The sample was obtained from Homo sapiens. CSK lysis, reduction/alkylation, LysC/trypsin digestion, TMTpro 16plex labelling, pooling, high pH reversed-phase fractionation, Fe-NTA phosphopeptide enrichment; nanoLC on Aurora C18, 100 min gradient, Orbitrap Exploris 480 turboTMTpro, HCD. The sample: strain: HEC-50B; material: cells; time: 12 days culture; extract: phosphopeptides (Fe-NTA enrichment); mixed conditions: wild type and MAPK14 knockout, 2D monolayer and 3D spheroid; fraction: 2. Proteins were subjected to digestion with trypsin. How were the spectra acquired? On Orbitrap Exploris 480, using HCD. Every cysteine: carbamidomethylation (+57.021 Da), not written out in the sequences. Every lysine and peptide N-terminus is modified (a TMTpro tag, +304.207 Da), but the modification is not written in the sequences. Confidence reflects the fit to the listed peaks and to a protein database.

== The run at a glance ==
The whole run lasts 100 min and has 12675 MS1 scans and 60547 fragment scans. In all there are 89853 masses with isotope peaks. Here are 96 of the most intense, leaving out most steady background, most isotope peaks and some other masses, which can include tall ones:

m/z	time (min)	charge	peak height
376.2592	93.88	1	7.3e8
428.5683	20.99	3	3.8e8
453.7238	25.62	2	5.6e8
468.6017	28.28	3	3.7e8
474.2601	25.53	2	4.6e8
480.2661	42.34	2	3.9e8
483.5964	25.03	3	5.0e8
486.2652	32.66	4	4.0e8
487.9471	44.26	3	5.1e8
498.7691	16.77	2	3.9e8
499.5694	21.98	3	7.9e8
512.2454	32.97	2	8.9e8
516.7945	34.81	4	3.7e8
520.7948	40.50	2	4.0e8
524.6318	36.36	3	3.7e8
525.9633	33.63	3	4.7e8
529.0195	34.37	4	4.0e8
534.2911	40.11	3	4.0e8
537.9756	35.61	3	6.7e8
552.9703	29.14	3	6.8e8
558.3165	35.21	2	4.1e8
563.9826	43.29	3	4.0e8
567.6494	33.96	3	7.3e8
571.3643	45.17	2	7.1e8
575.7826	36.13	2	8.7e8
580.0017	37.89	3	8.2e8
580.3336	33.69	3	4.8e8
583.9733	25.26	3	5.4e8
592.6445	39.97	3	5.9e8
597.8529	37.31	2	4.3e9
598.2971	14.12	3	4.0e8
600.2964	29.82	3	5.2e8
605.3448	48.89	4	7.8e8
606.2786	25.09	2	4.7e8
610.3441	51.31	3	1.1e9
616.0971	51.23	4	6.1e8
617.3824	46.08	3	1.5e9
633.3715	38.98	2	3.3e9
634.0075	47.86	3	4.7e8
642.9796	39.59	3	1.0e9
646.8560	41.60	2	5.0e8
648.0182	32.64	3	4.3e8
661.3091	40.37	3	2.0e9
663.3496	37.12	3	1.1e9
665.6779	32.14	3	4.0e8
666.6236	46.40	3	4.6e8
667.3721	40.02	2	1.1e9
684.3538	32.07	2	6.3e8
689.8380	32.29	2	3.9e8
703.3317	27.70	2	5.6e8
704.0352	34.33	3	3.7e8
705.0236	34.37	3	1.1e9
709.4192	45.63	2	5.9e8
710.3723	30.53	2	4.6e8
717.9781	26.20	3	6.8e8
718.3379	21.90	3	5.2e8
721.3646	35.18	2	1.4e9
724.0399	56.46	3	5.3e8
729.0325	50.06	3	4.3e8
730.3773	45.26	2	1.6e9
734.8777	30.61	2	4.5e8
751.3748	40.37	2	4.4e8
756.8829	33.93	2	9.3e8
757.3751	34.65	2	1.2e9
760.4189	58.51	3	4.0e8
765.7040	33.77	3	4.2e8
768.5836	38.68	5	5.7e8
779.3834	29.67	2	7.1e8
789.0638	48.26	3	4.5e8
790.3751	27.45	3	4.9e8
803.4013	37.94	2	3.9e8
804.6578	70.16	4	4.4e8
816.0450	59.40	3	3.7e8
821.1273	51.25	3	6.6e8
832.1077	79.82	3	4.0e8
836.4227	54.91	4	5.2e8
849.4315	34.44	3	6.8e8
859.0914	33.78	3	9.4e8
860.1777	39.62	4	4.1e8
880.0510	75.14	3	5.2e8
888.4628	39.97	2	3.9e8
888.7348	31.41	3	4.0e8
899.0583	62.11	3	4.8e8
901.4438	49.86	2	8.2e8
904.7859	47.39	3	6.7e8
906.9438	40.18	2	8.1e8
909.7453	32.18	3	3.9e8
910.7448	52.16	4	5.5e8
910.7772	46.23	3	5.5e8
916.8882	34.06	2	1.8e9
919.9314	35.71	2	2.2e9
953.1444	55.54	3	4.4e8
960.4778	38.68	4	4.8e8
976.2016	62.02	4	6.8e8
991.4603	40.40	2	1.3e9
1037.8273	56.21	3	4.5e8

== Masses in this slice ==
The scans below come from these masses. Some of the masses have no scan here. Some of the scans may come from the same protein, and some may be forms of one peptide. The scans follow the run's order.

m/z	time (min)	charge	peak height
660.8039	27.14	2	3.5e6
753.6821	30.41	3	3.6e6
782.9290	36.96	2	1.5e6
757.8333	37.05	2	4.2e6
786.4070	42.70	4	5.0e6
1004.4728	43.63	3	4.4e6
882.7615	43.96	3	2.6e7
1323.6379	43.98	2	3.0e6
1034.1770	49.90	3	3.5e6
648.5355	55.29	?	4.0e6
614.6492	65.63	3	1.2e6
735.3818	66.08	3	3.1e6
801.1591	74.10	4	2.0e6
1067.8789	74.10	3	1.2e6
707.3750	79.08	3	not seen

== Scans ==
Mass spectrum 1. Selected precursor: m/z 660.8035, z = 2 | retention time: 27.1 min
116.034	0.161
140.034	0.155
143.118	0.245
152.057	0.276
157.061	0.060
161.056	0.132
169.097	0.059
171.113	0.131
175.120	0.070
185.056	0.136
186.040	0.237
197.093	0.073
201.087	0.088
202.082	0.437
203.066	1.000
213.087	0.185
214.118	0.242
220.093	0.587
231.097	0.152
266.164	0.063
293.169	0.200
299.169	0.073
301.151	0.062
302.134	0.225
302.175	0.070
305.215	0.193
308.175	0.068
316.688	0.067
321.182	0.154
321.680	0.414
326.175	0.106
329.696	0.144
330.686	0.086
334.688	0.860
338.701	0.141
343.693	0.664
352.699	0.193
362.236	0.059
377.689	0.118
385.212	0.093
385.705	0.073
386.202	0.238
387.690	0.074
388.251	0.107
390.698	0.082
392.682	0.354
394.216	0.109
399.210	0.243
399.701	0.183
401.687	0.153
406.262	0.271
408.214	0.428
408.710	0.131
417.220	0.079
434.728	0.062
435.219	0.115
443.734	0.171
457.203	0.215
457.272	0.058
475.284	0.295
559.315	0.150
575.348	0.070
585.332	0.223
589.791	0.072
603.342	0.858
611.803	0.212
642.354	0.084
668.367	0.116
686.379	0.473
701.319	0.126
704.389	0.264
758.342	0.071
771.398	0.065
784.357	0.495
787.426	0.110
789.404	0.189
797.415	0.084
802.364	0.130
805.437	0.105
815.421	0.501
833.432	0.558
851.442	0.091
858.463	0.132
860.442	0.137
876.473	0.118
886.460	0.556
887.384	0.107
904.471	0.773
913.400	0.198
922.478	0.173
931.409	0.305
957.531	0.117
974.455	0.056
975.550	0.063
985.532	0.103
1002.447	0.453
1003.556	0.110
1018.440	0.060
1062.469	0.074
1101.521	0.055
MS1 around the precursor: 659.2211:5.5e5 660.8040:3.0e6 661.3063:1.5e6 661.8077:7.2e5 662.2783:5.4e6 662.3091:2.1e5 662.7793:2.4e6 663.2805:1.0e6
Marked peaks:
m/z 202.082: y2-H2O
m/z 203.066: y2-NH3
m/z 220.093: y2
m/z 301.151: y3-H2O
m/z 302.134: y3-NH3
m/z 305.215: cleaved tag
m/z 406.262: b1
m/z 475.284: b2-H3PO4
m/z 603.342: b3-H3PO4
m/z 701.319: b3
m/z 704.389: b4-H3PO4
m/z 784.357: b4-H2O
m/z 802.364: b4
m/z 833.432: b5-H3PO4
m/z 904.471: b6-H3PO4
m/z 913.400: b5-H2O
m/z 931.409: b5
m/z 974.455: a6
m/z 1002.447: b6
m/z 1101.521: b7
Sequences that fit:
1. TS(ph)QTEAVNS (high)
From: Spermatogenesis-associated serine-rich protein 2 (SPATS2, Q86XZ4)

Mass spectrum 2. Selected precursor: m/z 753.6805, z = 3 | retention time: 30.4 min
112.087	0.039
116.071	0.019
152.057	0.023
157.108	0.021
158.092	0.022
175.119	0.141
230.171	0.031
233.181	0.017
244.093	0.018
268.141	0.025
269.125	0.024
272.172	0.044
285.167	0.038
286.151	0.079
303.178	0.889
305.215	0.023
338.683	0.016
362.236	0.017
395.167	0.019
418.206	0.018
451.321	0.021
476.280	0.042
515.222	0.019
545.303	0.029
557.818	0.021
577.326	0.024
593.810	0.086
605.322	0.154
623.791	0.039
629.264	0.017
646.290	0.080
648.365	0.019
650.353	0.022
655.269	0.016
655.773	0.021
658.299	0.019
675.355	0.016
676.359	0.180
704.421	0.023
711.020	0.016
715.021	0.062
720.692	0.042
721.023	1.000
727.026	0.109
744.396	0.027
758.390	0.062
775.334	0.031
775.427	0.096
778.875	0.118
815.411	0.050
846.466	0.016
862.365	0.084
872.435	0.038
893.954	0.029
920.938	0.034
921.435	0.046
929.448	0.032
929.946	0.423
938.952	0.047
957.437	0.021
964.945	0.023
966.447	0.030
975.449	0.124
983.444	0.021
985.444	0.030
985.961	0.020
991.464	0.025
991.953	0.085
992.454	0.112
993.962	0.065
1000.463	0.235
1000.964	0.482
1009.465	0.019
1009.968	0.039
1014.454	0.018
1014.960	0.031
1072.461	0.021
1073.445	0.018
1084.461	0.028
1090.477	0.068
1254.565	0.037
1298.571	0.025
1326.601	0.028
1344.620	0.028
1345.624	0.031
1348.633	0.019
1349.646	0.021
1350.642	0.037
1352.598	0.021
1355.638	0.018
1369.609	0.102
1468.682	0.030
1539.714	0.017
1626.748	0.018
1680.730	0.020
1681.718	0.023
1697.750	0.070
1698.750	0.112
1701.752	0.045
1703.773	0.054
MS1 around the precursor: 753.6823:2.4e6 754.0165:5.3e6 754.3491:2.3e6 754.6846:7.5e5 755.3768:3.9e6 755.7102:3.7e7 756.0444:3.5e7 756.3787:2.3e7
Marked peaks:
m/z 112.087: imm(R-NH3)
m/z 157.108: y1-H2O
m/z 158.092: y1-NH3
m/z 175.119: y1
m/z 244.093: int NE
m/z 285.167: y2-H2O
m/z 286.151: y2-NH3
m/z 303.178: y2
m/z 305.215: cleaved tag
m/z 362.236: b1
m/z 418.206: y3
m/z 476.280: b2
m/z 515.222: y4-NH3
m/z 577.326: a3
m/z 593.810: b9-H3PO4++
m/z 605.322: b3
m/z 623.791: y10++
m/z 629.264: y5-NH3
m/z 646.290: y5
m/z 648.365: a4
m/z 650.353: b10-H3PO4++
m/z 658.299: y11-H3PO4++
m/z 676.359: b4
m/z 721.023: precursor-H3PO4+++
m/z 775.334: y6
m/z 775.427: b5
m/z 778.875: y14-H3PO4++
m/z 815.411: b13-H3PO4++
m/z 846.466: b6
m/z 862.365: y7
m/z 872.435: b14-H3PO4++
m/z 929.946: b15-H3PO4++
m/z 957.437: y8-H2O
m/z 975.449: y8
m/z 1072.461: y9-H2O
m/z 1073.445: y9-NH3
m/z 1090.477: y9
Sequences that fit:
1. GNEAVAS(ph)RDLSENNDQR (high)
From: Golgi membrane protein 1 (GOLM1, Q8NBJ4)

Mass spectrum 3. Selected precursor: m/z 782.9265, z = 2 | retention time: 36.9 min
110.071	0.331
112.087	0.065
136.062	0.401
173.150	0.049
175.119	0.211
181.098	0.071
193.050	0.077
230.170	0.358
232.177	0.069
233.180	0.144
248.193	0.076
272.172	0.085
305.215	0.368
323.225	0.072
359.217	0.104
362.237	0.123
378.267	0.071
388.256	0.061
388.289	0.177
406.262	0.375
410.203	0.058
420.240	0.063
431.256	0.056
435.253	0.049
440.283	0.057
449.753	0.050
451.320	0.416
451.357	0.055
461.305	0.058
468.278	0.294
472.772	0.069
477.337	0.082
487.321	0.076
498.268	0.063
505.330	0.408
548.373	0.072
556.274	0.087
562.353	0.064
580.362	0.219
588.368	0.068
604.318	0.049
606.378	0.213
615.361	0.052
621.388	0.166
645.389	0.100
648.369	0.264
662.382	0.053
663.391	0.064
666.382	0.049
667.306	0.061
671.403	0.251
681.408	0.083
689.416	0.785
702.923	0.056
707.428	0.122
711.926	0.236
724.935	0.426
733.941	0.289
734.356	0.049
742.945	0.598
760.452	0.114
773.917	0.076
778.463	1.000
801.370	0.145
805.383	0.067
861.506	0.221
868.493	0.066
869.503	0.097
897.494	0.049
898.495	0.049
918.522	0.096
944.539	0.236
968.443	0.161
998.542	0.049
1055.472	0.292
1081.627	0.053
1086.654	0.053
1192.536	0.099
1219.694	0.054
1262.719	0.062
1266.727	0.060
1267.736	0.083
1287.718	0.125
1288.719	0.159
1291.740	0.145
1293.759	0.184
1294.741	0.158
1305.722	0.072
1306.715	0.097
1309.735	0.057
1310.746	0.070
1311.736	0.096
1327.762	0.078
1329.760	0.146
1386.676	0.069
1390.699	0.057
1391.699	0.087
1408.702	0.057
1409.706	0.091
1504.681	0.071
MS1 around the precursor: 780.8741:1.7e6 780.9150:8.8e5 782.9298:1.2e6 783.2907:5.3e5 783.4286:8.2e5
Marked peaks:
m/z 305.215: cleaved tag
m/z 378.267: a1
m/z 406.262: b1
m/z 431.256: y5-H3PO4++
m/z 451.320: y1
m/z 477.337: a2
m/z 487.321: b2-H2O
m/z 505.330: b2
m/z 562.353: y2-H2O
m/z 580.362: y2
m/z 588.368: b3-H2O
m/z 606.378: b3
m/z 681.408: y3
m/z 689.416: b4-H3PO4
m/z 733.941: precursor-H3PO4++
m/z 760.452: y4-H2O
m/z 773.917: precursor-H2O++
m/z 778.463: y4
m/z 861.506: y5-H3PO4
Sequences that fit:
1. TVTT(ph)PTEK (high)
From: Opioid growth factor receptor-like protein 1 (OGFRL1, Q5TC84)

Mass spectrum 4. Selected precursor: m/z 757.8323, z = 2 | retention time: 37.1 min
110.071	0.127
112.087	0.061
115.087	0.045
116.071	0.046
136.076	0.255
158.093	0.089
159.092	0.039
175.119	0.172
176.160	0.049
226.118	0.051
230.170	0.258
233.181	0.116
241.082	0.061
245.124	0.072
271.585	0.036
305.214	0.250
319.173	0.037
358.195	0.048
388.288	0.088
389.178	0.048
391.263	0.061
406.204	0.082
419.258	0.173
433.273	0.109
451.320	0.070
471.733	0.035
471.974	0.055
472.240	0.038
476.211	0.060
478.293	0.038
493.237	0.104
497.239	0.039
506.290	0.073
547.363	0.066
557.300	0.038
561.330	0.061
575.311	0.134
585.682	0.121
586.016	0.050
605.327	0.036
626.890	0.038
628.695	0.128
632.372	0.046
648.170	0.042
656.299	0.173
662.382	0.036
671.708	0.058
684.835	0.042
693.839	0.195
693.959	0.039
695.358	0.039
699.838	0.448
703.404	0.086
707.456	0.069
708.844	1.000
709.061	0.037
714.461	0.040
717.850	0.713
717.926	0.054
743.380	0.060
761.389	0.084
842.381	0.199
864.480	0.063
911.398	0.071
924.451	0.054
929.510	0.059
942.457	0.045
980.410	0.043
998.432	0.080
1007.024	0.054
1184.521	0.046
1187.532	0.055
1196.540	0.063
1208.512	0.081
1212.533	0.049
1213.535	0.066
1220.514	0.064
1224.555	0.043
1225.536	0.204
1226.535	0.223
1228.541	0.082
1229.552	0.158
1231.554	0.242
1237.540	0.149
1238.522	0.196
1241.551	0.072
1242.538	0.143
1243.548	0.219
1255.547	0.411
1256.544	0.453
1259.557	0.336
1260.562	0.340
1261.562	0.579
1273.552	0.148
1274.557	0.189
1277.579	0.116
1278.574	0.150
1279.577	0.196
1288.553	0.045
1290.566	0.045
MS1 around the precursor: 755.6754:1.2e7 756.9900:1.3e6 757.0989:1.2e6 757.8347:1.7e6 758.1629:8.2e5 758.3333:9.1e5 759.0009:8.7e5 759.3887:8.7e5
Marked peaks:
m/z 112.087: imm(R-NH3)
m/z 136.076: imm(Y)
m/z 158.093: y1-NH3
m/z 159.092: imm(W)
m/z 175.119: y1
m/z 245.124: y2-NH3
m/z 305.214: cleaved tag
m/z 319.173: y3
m/z 389.178: y4-NH3
m/z 391.263: a1
m/z 406.204: y4
m/z 419.258: b1
m/z 476.211: y5-NH3
m/z 478.293: a2
m/z 493.237: y5
m/z 506.290: b2
m/z 575.311: b3-H3PO4
m/z 656.299: y6
m/z 708.844: precursor-H3PO4++
m/z 761.389: b4-H3PO4
m/z 842.381: y7
m/z 911.398: y8-H3PO4
m/z 924.451: b5-H3PO4
m/z 998.432: y9-H3PO4
Sequences that fit:
1. NSS(ph)WYSSGSR (high)
From: Spermatogenesis-associated serine-rich protein 2 (SPATS2, Q86XZ4)

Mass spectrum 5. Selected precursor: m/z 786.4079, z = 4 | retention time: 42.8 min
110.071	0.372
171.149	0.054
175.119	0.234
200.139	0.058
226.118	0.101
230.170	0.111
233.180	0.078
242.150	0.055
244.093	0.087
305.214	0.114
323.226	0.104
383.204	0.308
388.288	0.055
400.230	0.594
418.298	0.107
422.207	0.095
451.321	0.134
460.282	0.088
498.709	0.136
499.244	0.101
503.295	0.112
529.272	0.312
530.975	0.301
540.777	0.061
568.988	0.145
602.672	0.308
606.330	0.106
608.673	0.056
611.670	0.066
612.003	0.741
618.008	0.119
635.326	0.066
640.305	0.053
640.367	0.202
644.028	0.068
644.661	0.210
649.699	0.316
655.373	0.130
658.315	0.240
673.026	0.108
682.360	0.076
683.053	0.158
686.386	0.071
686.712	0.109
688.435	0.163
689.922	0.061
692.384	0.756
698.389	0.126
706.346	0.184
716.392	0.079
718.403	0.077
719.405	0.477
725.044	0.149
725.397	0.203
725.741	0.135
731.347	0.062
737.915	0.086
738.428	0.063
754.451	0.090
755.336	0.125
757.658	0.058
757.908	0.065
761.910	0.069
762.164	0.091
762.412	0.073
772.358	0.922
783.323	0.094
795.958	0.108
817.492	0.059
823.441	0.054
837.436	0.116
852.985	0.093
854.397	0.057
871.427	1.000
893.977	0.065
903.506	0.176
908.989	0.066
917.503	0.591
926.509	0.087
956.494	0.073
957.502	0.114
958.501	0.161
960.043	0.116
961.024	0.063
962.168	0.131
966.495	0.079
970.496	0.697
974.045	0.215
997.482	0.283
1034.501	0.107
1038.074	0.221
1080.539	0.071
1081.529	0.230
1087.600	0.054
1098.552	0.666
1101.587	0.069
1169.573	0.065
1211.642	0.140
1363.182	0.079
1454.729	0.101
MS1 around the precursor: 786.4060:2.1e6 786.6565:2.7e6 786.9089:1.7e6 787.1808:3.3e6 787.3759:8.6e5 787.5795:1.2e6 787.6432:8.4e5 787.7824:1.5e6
Marked peaks:
m/z 175.119: y1
m/z 226.118: int PQ
m/z 242.150: int IQ
m/z 244.093: int NE
m/z 305.214: cleaved tag
m/z 383.204: y3-NH3
m/z 400.230: y3
m/z 460.282: b6+++
m/z 503.295: b7+++
m/z 529.272: y4
m/z 540.777: y9-H2O++
m/z 606.330: y10++
m/z 640.305: y5-H2O
m/z 644.661: b10+++
m/z 658.315: y5
m/z 682.360: b11+++
m/z 688.435: b3
m/z 689.922: b6++
m/z 725.044: b12+++
m/z 754.451: b7++
m/z 755.336: y6-NH3
m/z 761.910: precursor-H3PO4++++
m/z 762.164: precursor-H3PO4++++ 13C
m/z 762.412: precursor-H3PO4++++ 13C2
m/z 772.358: y6
m/z 795.958: b8-H3PO4++
m/z 817.492: b4
m/z 852.985: b9-H3PO4++
m/z 854.397: y7-NH3
m/z 871.427: y7
m/z 917.503: b10-H3PO4++
m/z 966.495: b10++
m/z 970.496: y8
m/z 974.045: b11-H3PO4++
m/z 1038.074: b12-H3PO4++
m/z 1080.539: y9-H2O
m/z 1081.529: y9-NH3
m/z 1087.600: b13-H3PO4++
m/z 1098.552: y9
m/z 1211.642: y10
m/z 1363.182: b17-H2O++
m/z 1454.729: y12
Sequences that fit:
1. RQVEKEET(ph)NEIQVVNEEPQR (high)
From: Golgi membrane protein 1 (GOLM1, Q8NBJ4)

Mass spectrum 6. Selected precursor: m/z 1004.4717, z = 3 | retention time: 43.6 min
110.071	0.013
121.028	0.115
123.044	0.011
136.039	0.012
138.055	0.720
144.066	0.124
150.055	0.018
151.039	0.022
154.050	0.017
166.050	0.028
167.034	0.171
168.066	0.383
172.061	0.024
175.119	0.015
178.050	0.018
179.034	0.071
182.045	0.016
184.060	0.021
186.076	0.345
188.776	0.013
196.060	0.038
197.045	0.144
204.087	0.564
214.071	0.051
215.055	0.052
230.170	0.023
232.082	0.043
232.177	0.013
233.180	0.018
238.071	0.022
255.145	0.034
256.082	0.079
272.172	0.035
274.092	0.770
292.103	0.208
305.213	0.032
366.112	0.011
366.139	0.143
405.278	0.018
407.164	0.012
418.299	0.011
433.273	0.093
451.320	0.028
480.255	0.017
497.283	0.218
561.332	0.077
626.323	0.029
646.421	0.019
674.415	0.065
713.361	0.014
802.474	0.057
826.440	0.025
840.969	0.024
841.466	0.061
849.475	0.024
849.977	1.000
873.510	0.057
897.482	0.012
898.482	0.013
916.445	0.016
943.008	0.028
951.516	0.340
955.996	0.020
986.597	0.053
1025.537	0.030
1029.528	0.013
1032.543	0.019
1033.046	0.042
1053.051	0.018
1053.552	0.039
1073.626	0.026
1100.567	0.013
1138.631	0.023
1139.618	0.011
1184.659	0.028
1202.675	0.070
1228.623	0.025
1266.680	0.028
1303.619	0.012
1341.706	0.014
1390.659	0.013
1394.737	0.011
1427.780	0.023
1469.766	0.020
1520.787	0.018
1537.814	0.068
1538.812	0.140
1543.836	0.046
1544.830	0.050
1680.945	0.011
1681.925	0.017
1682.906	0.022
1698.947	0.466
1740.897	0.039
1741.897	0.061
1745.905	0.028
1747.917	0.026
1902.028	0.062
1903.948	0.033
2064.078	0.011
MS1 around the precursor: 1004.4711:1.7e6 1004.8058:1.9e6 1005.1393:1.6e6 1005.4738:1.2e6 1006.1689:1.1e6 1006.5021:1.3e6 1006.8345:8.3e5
Marked peaks:
m/z 138.055: oxonium HexNAc fragment
m/z 144.066: oxonium HexNAc fragment
m/z 168.066: oxonium HexNAc-2H2O
m/z 175.119: y1
m/z 186.076: oxonium HexNAc-H2O
m/z 204.087: oxonium HexNAc
m/z 255.145: y2-NH3
m/z 272.172: y2
m/z 274.092: oxonium NeuAc-H2O
m/z 292.103: oxonium NeuAc
m/z 305.213: cleaved tag
m/z 366.139: oxonium HexHexNAc
m/z 405.278: a1
m/z 433.273: b1
m/z 480.255: y4-NH3
m/z 497.283: y4
m/z 561.332: b2
m/z 626.323: y5
m/z 646.421: a3
m/z 674.415: b3
m/z 713.361: y6
m/z 802.474: b4
m/z 826.440: y7
m/z 849.977: Y0++
m/z 873.510: b5
m/z 897.482: y8
m/z 898.482: y8 13C
m/z 951.516: Y1++
m/z 986.597: b6
m/z 1025.537: y9
m/z 1073.626: b7
m/z 1138.631: y10
m/z 1184.659: b8-H2O
m/z 1202.675: b8
m/z 1266.680: y11
m/z 1427.780: b10
m/z 1698.947: Y0
m/z 1902.028: Y1
Sequences that fit:
1. QQLQALS(O-HexNAc2Hex2NeuAc2)EPQPR (fairly high)
From: Golgi membrane protein 1 (GOLM1, Q8NBJ4)

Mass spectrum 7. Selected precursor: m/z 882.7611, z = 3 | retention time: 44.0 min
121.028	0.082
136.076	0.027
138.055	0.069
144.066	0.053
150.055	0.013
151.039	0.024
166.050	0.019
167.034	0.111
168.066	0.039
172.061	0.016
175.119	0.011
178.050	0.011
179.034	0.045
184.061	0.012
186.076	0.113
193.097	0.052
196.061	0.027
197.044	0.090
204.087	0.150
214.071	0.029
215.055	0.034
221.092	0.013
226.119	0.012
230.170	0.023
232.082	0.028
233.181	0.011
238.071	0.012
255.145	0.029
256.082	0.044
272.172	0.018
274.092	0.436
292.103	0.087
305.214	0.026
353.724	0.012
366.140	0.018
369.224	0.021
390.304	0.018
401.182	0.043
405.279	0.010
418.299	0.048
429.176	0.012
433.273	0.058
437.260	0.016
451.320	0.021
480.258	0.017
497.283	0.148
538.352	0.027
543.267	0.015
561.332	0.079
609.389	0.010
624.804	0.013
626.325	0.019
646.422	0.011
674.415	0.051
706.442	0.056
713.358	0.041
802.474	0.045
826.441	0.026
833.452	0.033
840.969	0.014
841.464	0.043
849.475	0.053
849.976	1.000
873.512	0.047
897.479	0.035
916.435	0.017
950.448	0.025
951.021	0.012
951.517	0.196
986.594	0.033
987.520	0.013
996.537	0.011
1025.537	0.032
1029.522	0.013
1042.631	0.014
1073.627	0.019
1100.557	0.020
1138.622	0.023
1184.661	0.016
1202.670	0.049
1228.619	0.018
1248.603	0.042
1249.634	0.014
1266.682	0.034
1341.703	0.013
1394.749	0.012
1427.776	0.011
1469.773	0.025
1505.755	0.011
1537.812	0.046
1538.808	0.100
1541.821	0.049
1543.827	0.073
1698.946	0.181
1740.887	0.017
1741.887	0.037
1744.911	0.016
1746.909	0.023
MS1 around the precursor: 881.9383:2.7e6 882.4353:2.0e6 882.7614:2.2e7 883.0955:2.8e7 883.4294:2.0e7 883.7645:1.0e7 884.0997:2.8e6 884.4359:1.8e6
Marked peaks:
m/z 138.055: oxonium HexNAc fragment
m/z 144.066: oxonium HexNAc fragment
m/z 168.066: oxonium HexNAc-2H2O
m/z 175.119: y1
m/z 186.076: oxonium HexNAc-H2O
m/z 204.087: oxonium HexNAc
m/z 226.119: int PQ
m/z 255.145: y2-NH3
m/z 272.172: y2
m/z 274.092: oxonium NeuAc-H2O
m/z 292.103: oxonium NeuAc
m/z 305.214: cleaved tag
m/z 366.140: oxonium HexHexNAc
m/z 405.279: a1
m/z 433.273: b1
m/z 480.258: y4-NH3
m/z 497.283: y4
m/z 561.332: b2
m/z 626.325: y5
m/z 646.422: a3
m/z 674.415: b3
m/z 713.358: y6
m/z 802.474: b4
m/z 826.441: y7
m/z 849.976: Y0++
m/z 873.512: b5
m/z 897.479: y8
m/z 951.517: Y1++
m/z 986.594: b6
m/z 1025.537: y9
m/z 1073.627: b7
m/z 1138.622: y10
m/z 1184.661: b8-H2O
m/z 1202.670: b8
m/z 1266.682: y11
m/z 1427.776: b10
m/z 1698.946: Y0
Sequences that fit:
1. QQLQALS(O-HexNAc1Hex1NeuAc2)EPQPR (fairly high)
From: Golgi membrane protein 1 (GOLM1, Q8NBJ4)

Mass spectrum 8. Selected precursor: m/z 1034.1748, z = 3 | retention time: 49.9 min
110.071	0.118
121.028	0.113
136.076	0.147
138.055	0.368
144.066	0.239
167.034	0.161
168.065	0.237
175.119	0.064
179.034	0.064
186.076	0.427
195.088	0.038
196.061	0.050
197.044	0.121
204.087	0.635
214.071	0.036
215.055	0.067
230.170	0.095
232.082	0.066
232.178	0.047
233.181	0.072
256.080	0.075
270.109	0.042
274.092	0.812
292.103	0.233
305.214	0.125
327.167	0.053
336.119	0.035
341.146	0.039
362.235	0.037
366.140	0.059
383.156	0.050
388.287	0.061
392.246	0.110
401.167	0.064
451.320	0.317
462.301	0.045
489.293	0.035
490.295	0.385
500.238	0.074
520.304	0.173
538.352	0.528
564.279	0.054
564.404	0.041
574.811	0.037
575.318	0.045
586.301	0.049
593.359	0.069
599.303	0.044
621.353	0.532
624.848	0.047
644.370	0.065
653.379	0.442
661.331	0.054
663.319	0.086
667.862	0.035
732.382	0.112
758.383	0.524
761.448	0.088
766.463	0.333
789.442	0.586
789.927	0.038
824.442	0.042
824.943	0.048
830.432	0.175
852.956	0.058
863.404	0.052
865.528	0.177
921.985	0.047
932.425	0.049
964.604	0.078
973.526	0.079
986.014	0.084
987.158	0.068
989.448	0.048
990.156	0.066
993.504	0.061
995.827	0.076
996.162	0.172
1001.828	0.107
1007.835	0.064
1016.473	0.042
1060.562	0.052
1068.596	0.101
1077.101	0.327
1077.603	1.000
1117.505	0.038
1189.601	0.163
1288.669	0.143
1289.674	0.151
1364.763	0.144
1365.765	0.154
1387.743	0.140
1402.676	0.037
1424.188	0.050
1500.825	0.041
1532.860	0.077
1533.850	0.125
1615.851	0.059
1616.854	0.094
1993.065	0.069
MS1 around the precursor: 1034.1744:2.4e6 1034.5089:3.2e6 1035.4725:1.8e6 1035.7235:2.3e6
Marked peaks:
m/z 138.055: oxonium HexNAc fragment
m/z 144.066: oxonium HexNAc fragment
m/z 168.065: oxonium HexNAc-2H2O
m/z 186.076: oxonium HexNAc-H2O
m/z 204.087: oxonium HexNAc
m/z 274.092: oxonium NeuAc-H2O
m/z 292.103: oxonium NeuAc
m/z 305.214: cleaved tag
m/z 327.167: int QTP
m/z 366.140: oxonium HexHexNAc
m/z 392.246: b1
m/z 401.167: int PSSE
m/z 451.320: y1
m/z 500.238: int PSSEV
m/z 520.304: b2
m/z 538.352: y2
m/z 593.359: a3
m/z 599.303: int PSSEVV
m/z 621.353: b3
m/z 653.379: y3
m/z 761.448: a5
m/z 766.463: y4
m/z 789.442: b5
m/z 865.528: y5
m/z 964.604: y6
m/z 973.526: b7
m/z 1060.562: b8
m/z 1077.101: Y0++
m/z 1189.601: b9
m/z 1288.669: b10
m/z 1289.674: b10 13C
m/z 1364.763: y10
m/z 1365.765: y10 13C
m/z 1387.743: b11
m/z 1500.825: b12
m/z 1532.860: y12
m/z 1533.850: y12 13C
m/z 1615.851: b13
m/z 1616.854: b13 13C
Sequences that fit:
1. SQTPAPSSEVVLDSK + O-linked sugar of composition HexNAc1Hex1NeuAc2 (+947.323 Da) (site open) (fairly high)
From: Golgi membrane protein 1 (GOLM1, Q8NBJ4)

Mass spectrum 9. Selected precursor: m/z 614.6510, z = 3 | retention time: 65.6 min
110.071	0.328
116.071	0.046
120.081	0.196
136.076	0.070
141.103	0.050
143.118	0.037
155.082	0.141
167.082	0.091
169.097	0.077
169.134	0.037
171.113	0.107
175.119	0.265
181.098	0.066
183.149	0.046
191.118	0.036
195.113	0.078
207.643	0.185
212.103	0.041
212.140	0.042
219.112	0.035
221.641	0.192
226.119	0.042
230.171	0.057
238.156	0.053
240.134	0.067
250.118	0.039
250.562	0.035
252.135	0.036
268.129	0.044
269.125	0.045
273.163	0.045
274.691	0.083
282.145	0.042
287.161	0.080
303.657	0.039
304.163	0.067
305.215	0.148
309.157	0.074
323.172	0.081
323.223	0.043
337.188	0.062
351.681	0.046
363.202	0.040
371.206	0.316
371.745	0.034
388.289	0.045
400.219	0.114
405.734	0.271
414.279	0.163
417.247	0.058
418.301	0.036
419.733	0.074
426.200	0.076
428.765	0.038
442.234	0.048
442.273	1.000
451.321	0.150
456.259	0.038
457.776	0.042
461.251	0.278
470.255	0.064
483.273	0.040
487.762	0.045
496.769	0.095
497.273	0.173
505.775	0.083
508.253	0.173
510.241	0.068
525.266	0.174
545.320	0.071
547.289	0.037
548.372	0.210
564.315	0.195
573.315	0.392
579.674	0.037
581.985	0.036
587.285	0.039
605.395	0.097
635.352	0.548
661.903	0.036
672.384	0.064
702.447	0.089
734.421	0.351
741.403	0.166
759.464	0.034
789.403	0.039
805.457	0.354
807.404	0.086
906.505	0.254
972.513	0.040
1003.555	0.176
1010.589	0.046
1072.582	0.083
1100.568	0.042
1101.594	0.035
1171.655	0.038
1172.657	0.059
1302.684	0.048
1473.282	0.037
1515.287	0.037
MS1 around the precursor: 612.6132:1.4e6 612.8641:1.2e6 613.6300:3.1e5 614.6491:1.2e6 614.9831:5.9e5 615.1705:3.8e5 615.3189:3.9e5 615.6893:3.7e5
Marked peaks:
m/z 110.071: imm(H)
m/z 120.081: imm(F)
m/z 143.118: int AV-CO
m/z 171.113: int AV
m/z 175.119: y1
m/z 191.118: int AF-CO
m/z 219.112: int AF
m/z 221.641: b1++
m/z 287.161: b2++
m/z 304.163: y2
m/z 305.215: cleaved tag
m/z 371.206: b4-H3PO4++
m/z 400.219: y3-NH3
m/z 414.279: a1
m/z 417.247: y3
m/z 419.733: b5-H3PO4++
m/z 442.273: b1
m/z 470.255: b6-H3PO4++
m/z 505.775: b7-H3PO4++
m/z 510.241: b6-H2O++
m/z 545.320: a2
m/z 547.289: y4-NH3
m/z 564.315: y4
m/z 573.315: b2
m/z 581.985: precursor-H3PO4+++
m/z 635.352: y5
m/z 672.384: b3
m/z 734.421: y6
m/z 741.403: b4-H3PO4
m/z 805.457: y7
m/z 906.505: y8
m/z 1003.555: y9
m/z 1072.582: y10-H3PO4
m/z 1171.655: y11-H3PO4
m/z 1302.684: y12-H3PO4
Sequences that fit:
1. HMVS(ph)PTAVAFLER (high)
From: Syntaxin-10 (STX10, O60499)

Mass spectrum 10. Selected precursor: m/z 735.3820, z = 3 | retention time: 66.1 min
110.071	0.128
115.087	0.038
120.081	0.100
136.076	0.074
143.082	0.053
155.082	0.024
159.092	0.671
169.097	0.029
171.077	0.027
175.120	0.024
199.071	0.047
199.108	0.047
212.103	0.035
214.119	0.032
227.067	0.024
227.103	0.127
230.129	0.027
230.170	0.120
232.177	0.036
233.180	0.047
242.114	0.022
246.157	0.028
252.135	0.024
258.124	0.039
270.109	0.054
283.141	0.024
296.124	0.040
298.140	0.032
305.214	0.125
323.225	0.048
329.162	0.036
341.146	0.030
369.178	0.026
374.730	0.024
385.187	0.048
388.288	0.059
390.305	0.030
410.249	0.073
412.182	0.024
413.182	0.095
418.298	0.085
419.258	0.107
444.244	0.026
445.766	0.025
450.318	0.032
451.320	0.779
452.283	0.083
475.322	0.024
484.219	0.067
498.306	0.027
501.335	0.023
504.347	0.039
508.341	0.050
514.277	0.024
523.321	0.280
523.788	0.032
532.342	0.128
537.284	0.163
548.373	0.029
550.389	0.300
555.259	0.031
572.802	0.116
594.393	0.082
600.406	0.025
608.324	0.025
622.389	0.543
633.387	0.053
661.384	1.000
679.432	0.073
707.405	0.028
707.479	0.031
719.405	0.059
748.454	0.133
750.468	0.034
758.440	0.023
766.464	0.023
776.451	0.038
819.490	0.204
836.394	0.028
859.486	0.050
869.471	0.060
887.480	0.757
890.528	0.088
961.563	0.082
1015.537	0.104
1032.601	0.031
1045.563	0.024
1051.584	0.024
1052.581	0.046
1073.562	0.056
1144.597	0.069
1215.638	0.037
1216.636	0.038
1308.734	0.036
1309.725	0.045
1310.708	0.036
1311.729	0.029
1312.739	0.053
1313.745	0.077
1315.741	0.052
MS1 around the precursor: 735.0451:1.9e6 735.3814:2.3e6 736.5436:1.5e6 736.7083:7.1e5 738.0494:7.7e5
Marked peaks:
m/z 115.087: int AA-CO
m/z 143.082: int AA
m/z 159.092: imm(W)
m/z 199.108: int EP-CO
m/z 214.119: int AAA
m/z 227.103: int EP
m/z 230.129: int WA-CO
m/z 258.124: int WA
m/z 305.214: cleaved tag
m/z 329.162: int WAA
m/z 374.730: y4-H3PO4++
m/z 410.249: y5-H3PO4++
m/z 413.182: int PEW
m/z 419.258: b1
m/z 445.766: y6-H3PO4++
m/z 451.320: y1
m/z 484.219: int PEWA
m/z 504.347: a2
m/z 532.342: b2
m/z 550.389: y2
m/z 555.259: int PEWAA
m/z 633.387: a3
m/z 661.384: b3
m/z 679.432: y3
m/z 748.454: y4-H3PO4
m/z 758.440: b4
m/z 819.490: y5-H3PO4
m/z 836.394: y12++
m/z 859.486: a5
m/z 869.471: b5-H2O
m/z 887.480: b5
m/z 890.528: y6-H3PO4
m/z 961.563: y7-H3PO4
m/z 1032.601: y8-H3PO4
m/z 1045.563: a6
m/z 1073.562: b6
m/z 1144.597: b7
m/z 1215.638: b8
m/z 1216.636: b8 13C
Sequences that fit:
1. NLEPEWAAAAS(ph)EVK via the M+1 peak (high)
From: Protein disulfide-isomerase A6 (PDIA6, Q15084)

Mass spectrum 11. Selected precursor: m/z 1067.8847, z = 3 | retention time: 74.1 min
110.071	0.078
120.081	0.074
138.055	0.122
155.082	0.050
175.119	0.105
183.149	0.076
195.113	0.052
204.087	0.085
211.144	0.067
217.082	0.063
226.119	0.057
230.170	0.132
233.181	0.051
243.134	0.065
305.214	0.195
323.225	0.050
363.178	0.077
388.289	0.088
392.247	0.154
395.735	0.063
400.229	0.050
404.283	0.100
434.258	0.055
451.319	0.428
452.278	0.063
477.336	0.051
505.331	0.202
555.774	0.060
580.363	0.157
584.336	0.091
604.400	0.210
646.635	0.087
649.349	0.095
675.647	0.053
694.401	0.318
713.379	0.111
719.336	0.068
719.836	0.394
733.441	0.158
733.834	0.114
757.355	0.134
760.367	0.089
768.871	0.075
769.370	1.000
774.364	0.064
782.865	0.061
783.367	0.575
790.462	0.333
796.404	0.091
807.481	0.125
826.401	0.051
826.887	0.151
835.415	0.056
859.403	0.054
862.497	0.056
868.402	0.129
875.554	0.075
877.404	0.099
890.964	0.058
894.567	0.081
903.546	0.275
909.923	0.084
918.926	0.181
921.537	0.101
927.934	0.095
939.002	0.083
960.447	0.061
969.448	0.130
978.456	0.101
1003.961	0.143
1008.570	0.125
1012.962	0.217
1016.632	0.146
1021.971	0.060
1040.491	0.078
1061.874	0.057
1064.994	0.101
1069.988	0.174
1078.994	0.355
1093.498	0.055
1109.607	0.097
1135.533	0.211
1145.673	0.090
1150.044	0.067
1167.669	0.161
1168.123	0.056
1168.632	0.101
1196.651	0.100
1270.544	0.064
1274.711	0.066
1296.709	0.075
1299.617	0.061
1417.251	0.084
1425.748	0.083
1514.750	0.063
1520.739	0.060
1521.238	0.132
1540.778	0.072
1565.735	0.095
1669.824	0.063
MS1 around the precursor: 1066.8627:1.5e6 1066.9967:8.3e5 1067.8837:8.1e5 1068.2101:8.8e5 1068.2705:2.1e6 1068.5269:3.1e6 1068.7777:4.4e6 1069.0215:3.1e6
Marked peaks:
m/z 175.119: y1
m/z 305.214: cleaved tag
m/z 392.247: b1
m/z 477.336: a2
m/z 505.331: b2
m/z 584.336: y8++
m/z 604.400: b3
m/z 713.379: y10++
m/z 733.441: b4
m/z 790.462: b5
m/z 826.401: y12-H2O++
m/z 835.415: y12++
m/z 875.554: a6
m/z 894.567: y5
m/z 903.546: b6
m/z 1016.632: b7
m/z 1061.874: precursor-H2O+++
m/z 1093.498: y16++
m/z 1145.673: b8
m/z 1150.044: y17++
m/z 1167.669: y8
m/z 1274.711: b9
m/z 1296.709: y9
m/z 1299.617: y20++
m/z 1425.748: y10
m/z 1540.778: y11
m/z 1669.824: y12
Sequences that fit:
1. SIVEGIIEEEEEDEEGSESISKR (fairly high)
From: Protein phosphatase methylesterase 1 (PPME1, Q9Y570)

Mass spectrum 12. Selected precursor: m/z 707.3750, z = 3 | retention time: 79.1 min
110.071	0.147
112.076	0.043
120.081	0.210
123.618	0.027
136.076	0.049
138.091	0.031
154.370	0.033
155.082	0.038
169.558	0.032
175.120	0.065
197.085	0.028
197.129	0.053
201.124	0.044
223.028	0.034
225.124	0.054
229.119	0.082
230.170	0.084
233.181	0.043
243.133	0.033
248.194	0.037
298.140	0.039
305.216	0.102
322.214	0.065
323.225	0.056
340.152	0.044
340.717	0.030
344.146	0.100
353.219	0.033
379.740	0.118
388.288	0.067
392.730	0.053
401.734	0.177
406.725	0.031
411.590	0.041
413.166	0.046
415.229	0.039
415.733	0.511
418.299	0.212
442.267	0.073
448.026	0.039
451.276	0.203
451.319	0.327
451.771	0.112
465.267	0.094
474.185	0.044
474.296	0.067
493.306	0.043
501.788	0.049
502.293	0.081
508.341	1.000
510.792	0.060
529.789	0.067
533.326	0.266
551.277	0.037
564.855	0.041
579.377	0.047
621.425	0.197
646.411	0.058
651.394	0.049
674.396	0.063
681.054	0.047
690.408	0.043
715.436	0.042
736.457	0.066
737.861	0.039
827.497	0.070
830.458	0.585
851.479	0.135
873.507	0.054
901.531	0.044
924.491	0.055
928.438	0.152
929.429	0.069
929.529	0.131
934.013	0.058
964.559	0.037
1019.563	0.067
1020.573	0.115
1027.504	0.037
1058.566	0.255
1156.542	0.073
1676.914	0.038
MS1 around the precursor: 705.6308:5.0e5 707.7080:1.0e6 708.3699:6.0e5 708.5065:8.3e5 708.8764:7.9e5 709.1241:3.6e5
Marked peaks:
m/z 201.124: int DL-CO
m/z 225.124: int EL-H2O
m/z 229.119: int DL
m/z 243.133: int EL
m/z 305.216: cleaved tag
m/z 344.146: int DVE
m/z 418.299: b1
m/z 451.319: y1
m/z 508.341: y2
m/z 533.326: b2
m/z 621.425: y3
m/z 646.411: b3
m/z 715.436: b4-H3PO4
m/z 736.457: y4
m/z 737.861: y10++
m/z 830.458: b5-H3PO4
m/z 851.479: y5
m/z 928.438: b5
m/z 929.529: b6-H3PO4
m/z 964.559: y6
m/z 1027.504: b6
m/z 1058.566: b7-H3PO4
m/z 1156.542: b7
Sequences that fit:
1. IDLS(ph)DVELDDLGK (high)
From: Protein disulfide-isomerase A6 (PDIA6, Q15084)

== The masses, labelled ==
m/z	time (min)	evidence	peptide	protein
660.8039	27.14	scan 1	TS(ph)QTEAVNS	SPATS2
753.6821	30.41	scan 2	GNEAVAS(ph)RDLSENNDQR	GOLM1
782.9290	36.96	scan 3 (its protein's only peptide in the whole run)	TVTT(ph)PTEK	OGFRL1 (rests on one peptide)
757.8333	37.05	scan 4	NSS(ph)WYSSGSR	SPATS2
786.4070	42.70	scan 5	RQVEKEET(ph)NEIQVVNEEPQR	GOLM1
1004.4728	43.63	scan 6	QQLQALS(O-HexNAc2Hex2NeuAc2)EPQPR	GOLM1
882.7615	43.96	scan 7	QQLQALS(O-HexNAc1Hex1NeuAc2)EPQPR	GOLM1
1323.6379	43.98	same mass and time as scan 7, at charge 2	QQLQALS(O-HexNAc1Hex1NeuAc2)EPQPR	GOLM1
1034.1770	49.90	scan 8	SQTPAPSSEVVLDSK + O-linked sugar of composition HexNAc1Hex1NeuAc2 (+947.323 Da) (site open)	GOLM1
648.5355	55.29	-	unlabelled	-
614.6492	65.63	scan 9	HMVS(ph)PTAVAFLER	STX10
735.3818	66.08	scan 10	NLEPEWAAAAS(ph)EVK via the M+1 peak	PDIA6
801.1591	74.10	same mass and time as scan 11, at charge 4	SIVEGIIEEEEEDEEGSESISKR	PPME1
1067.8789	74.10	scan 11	SIVEGIIEEEEEDEEGSESISKR	PPME1
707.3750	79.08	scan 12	IDLS(ph)DVELDDLGK	PDIA6

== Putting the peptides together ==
- Scans 1 and 4: 2 peptides of Spermatogenesis-associated serine-rich protein 2 (SPATS2, Q86XZ4). These scans cover residues 478-487 and 537-545 of its 545 residues.
- Scans 2, 5, 6, 7 and 8: 4 peptides of Golgi membrane protein 1 (GOLM1, Q8NBJ4). These scans cover residues 181-209 and 233-267 of its 401 residues.
- Scans 10 and 12: 2 peptides of Protein disulfide-isomerase A6 (PDIA6, Q15084). These scans cover residues 195-208 and 425-437 of its 440 residues.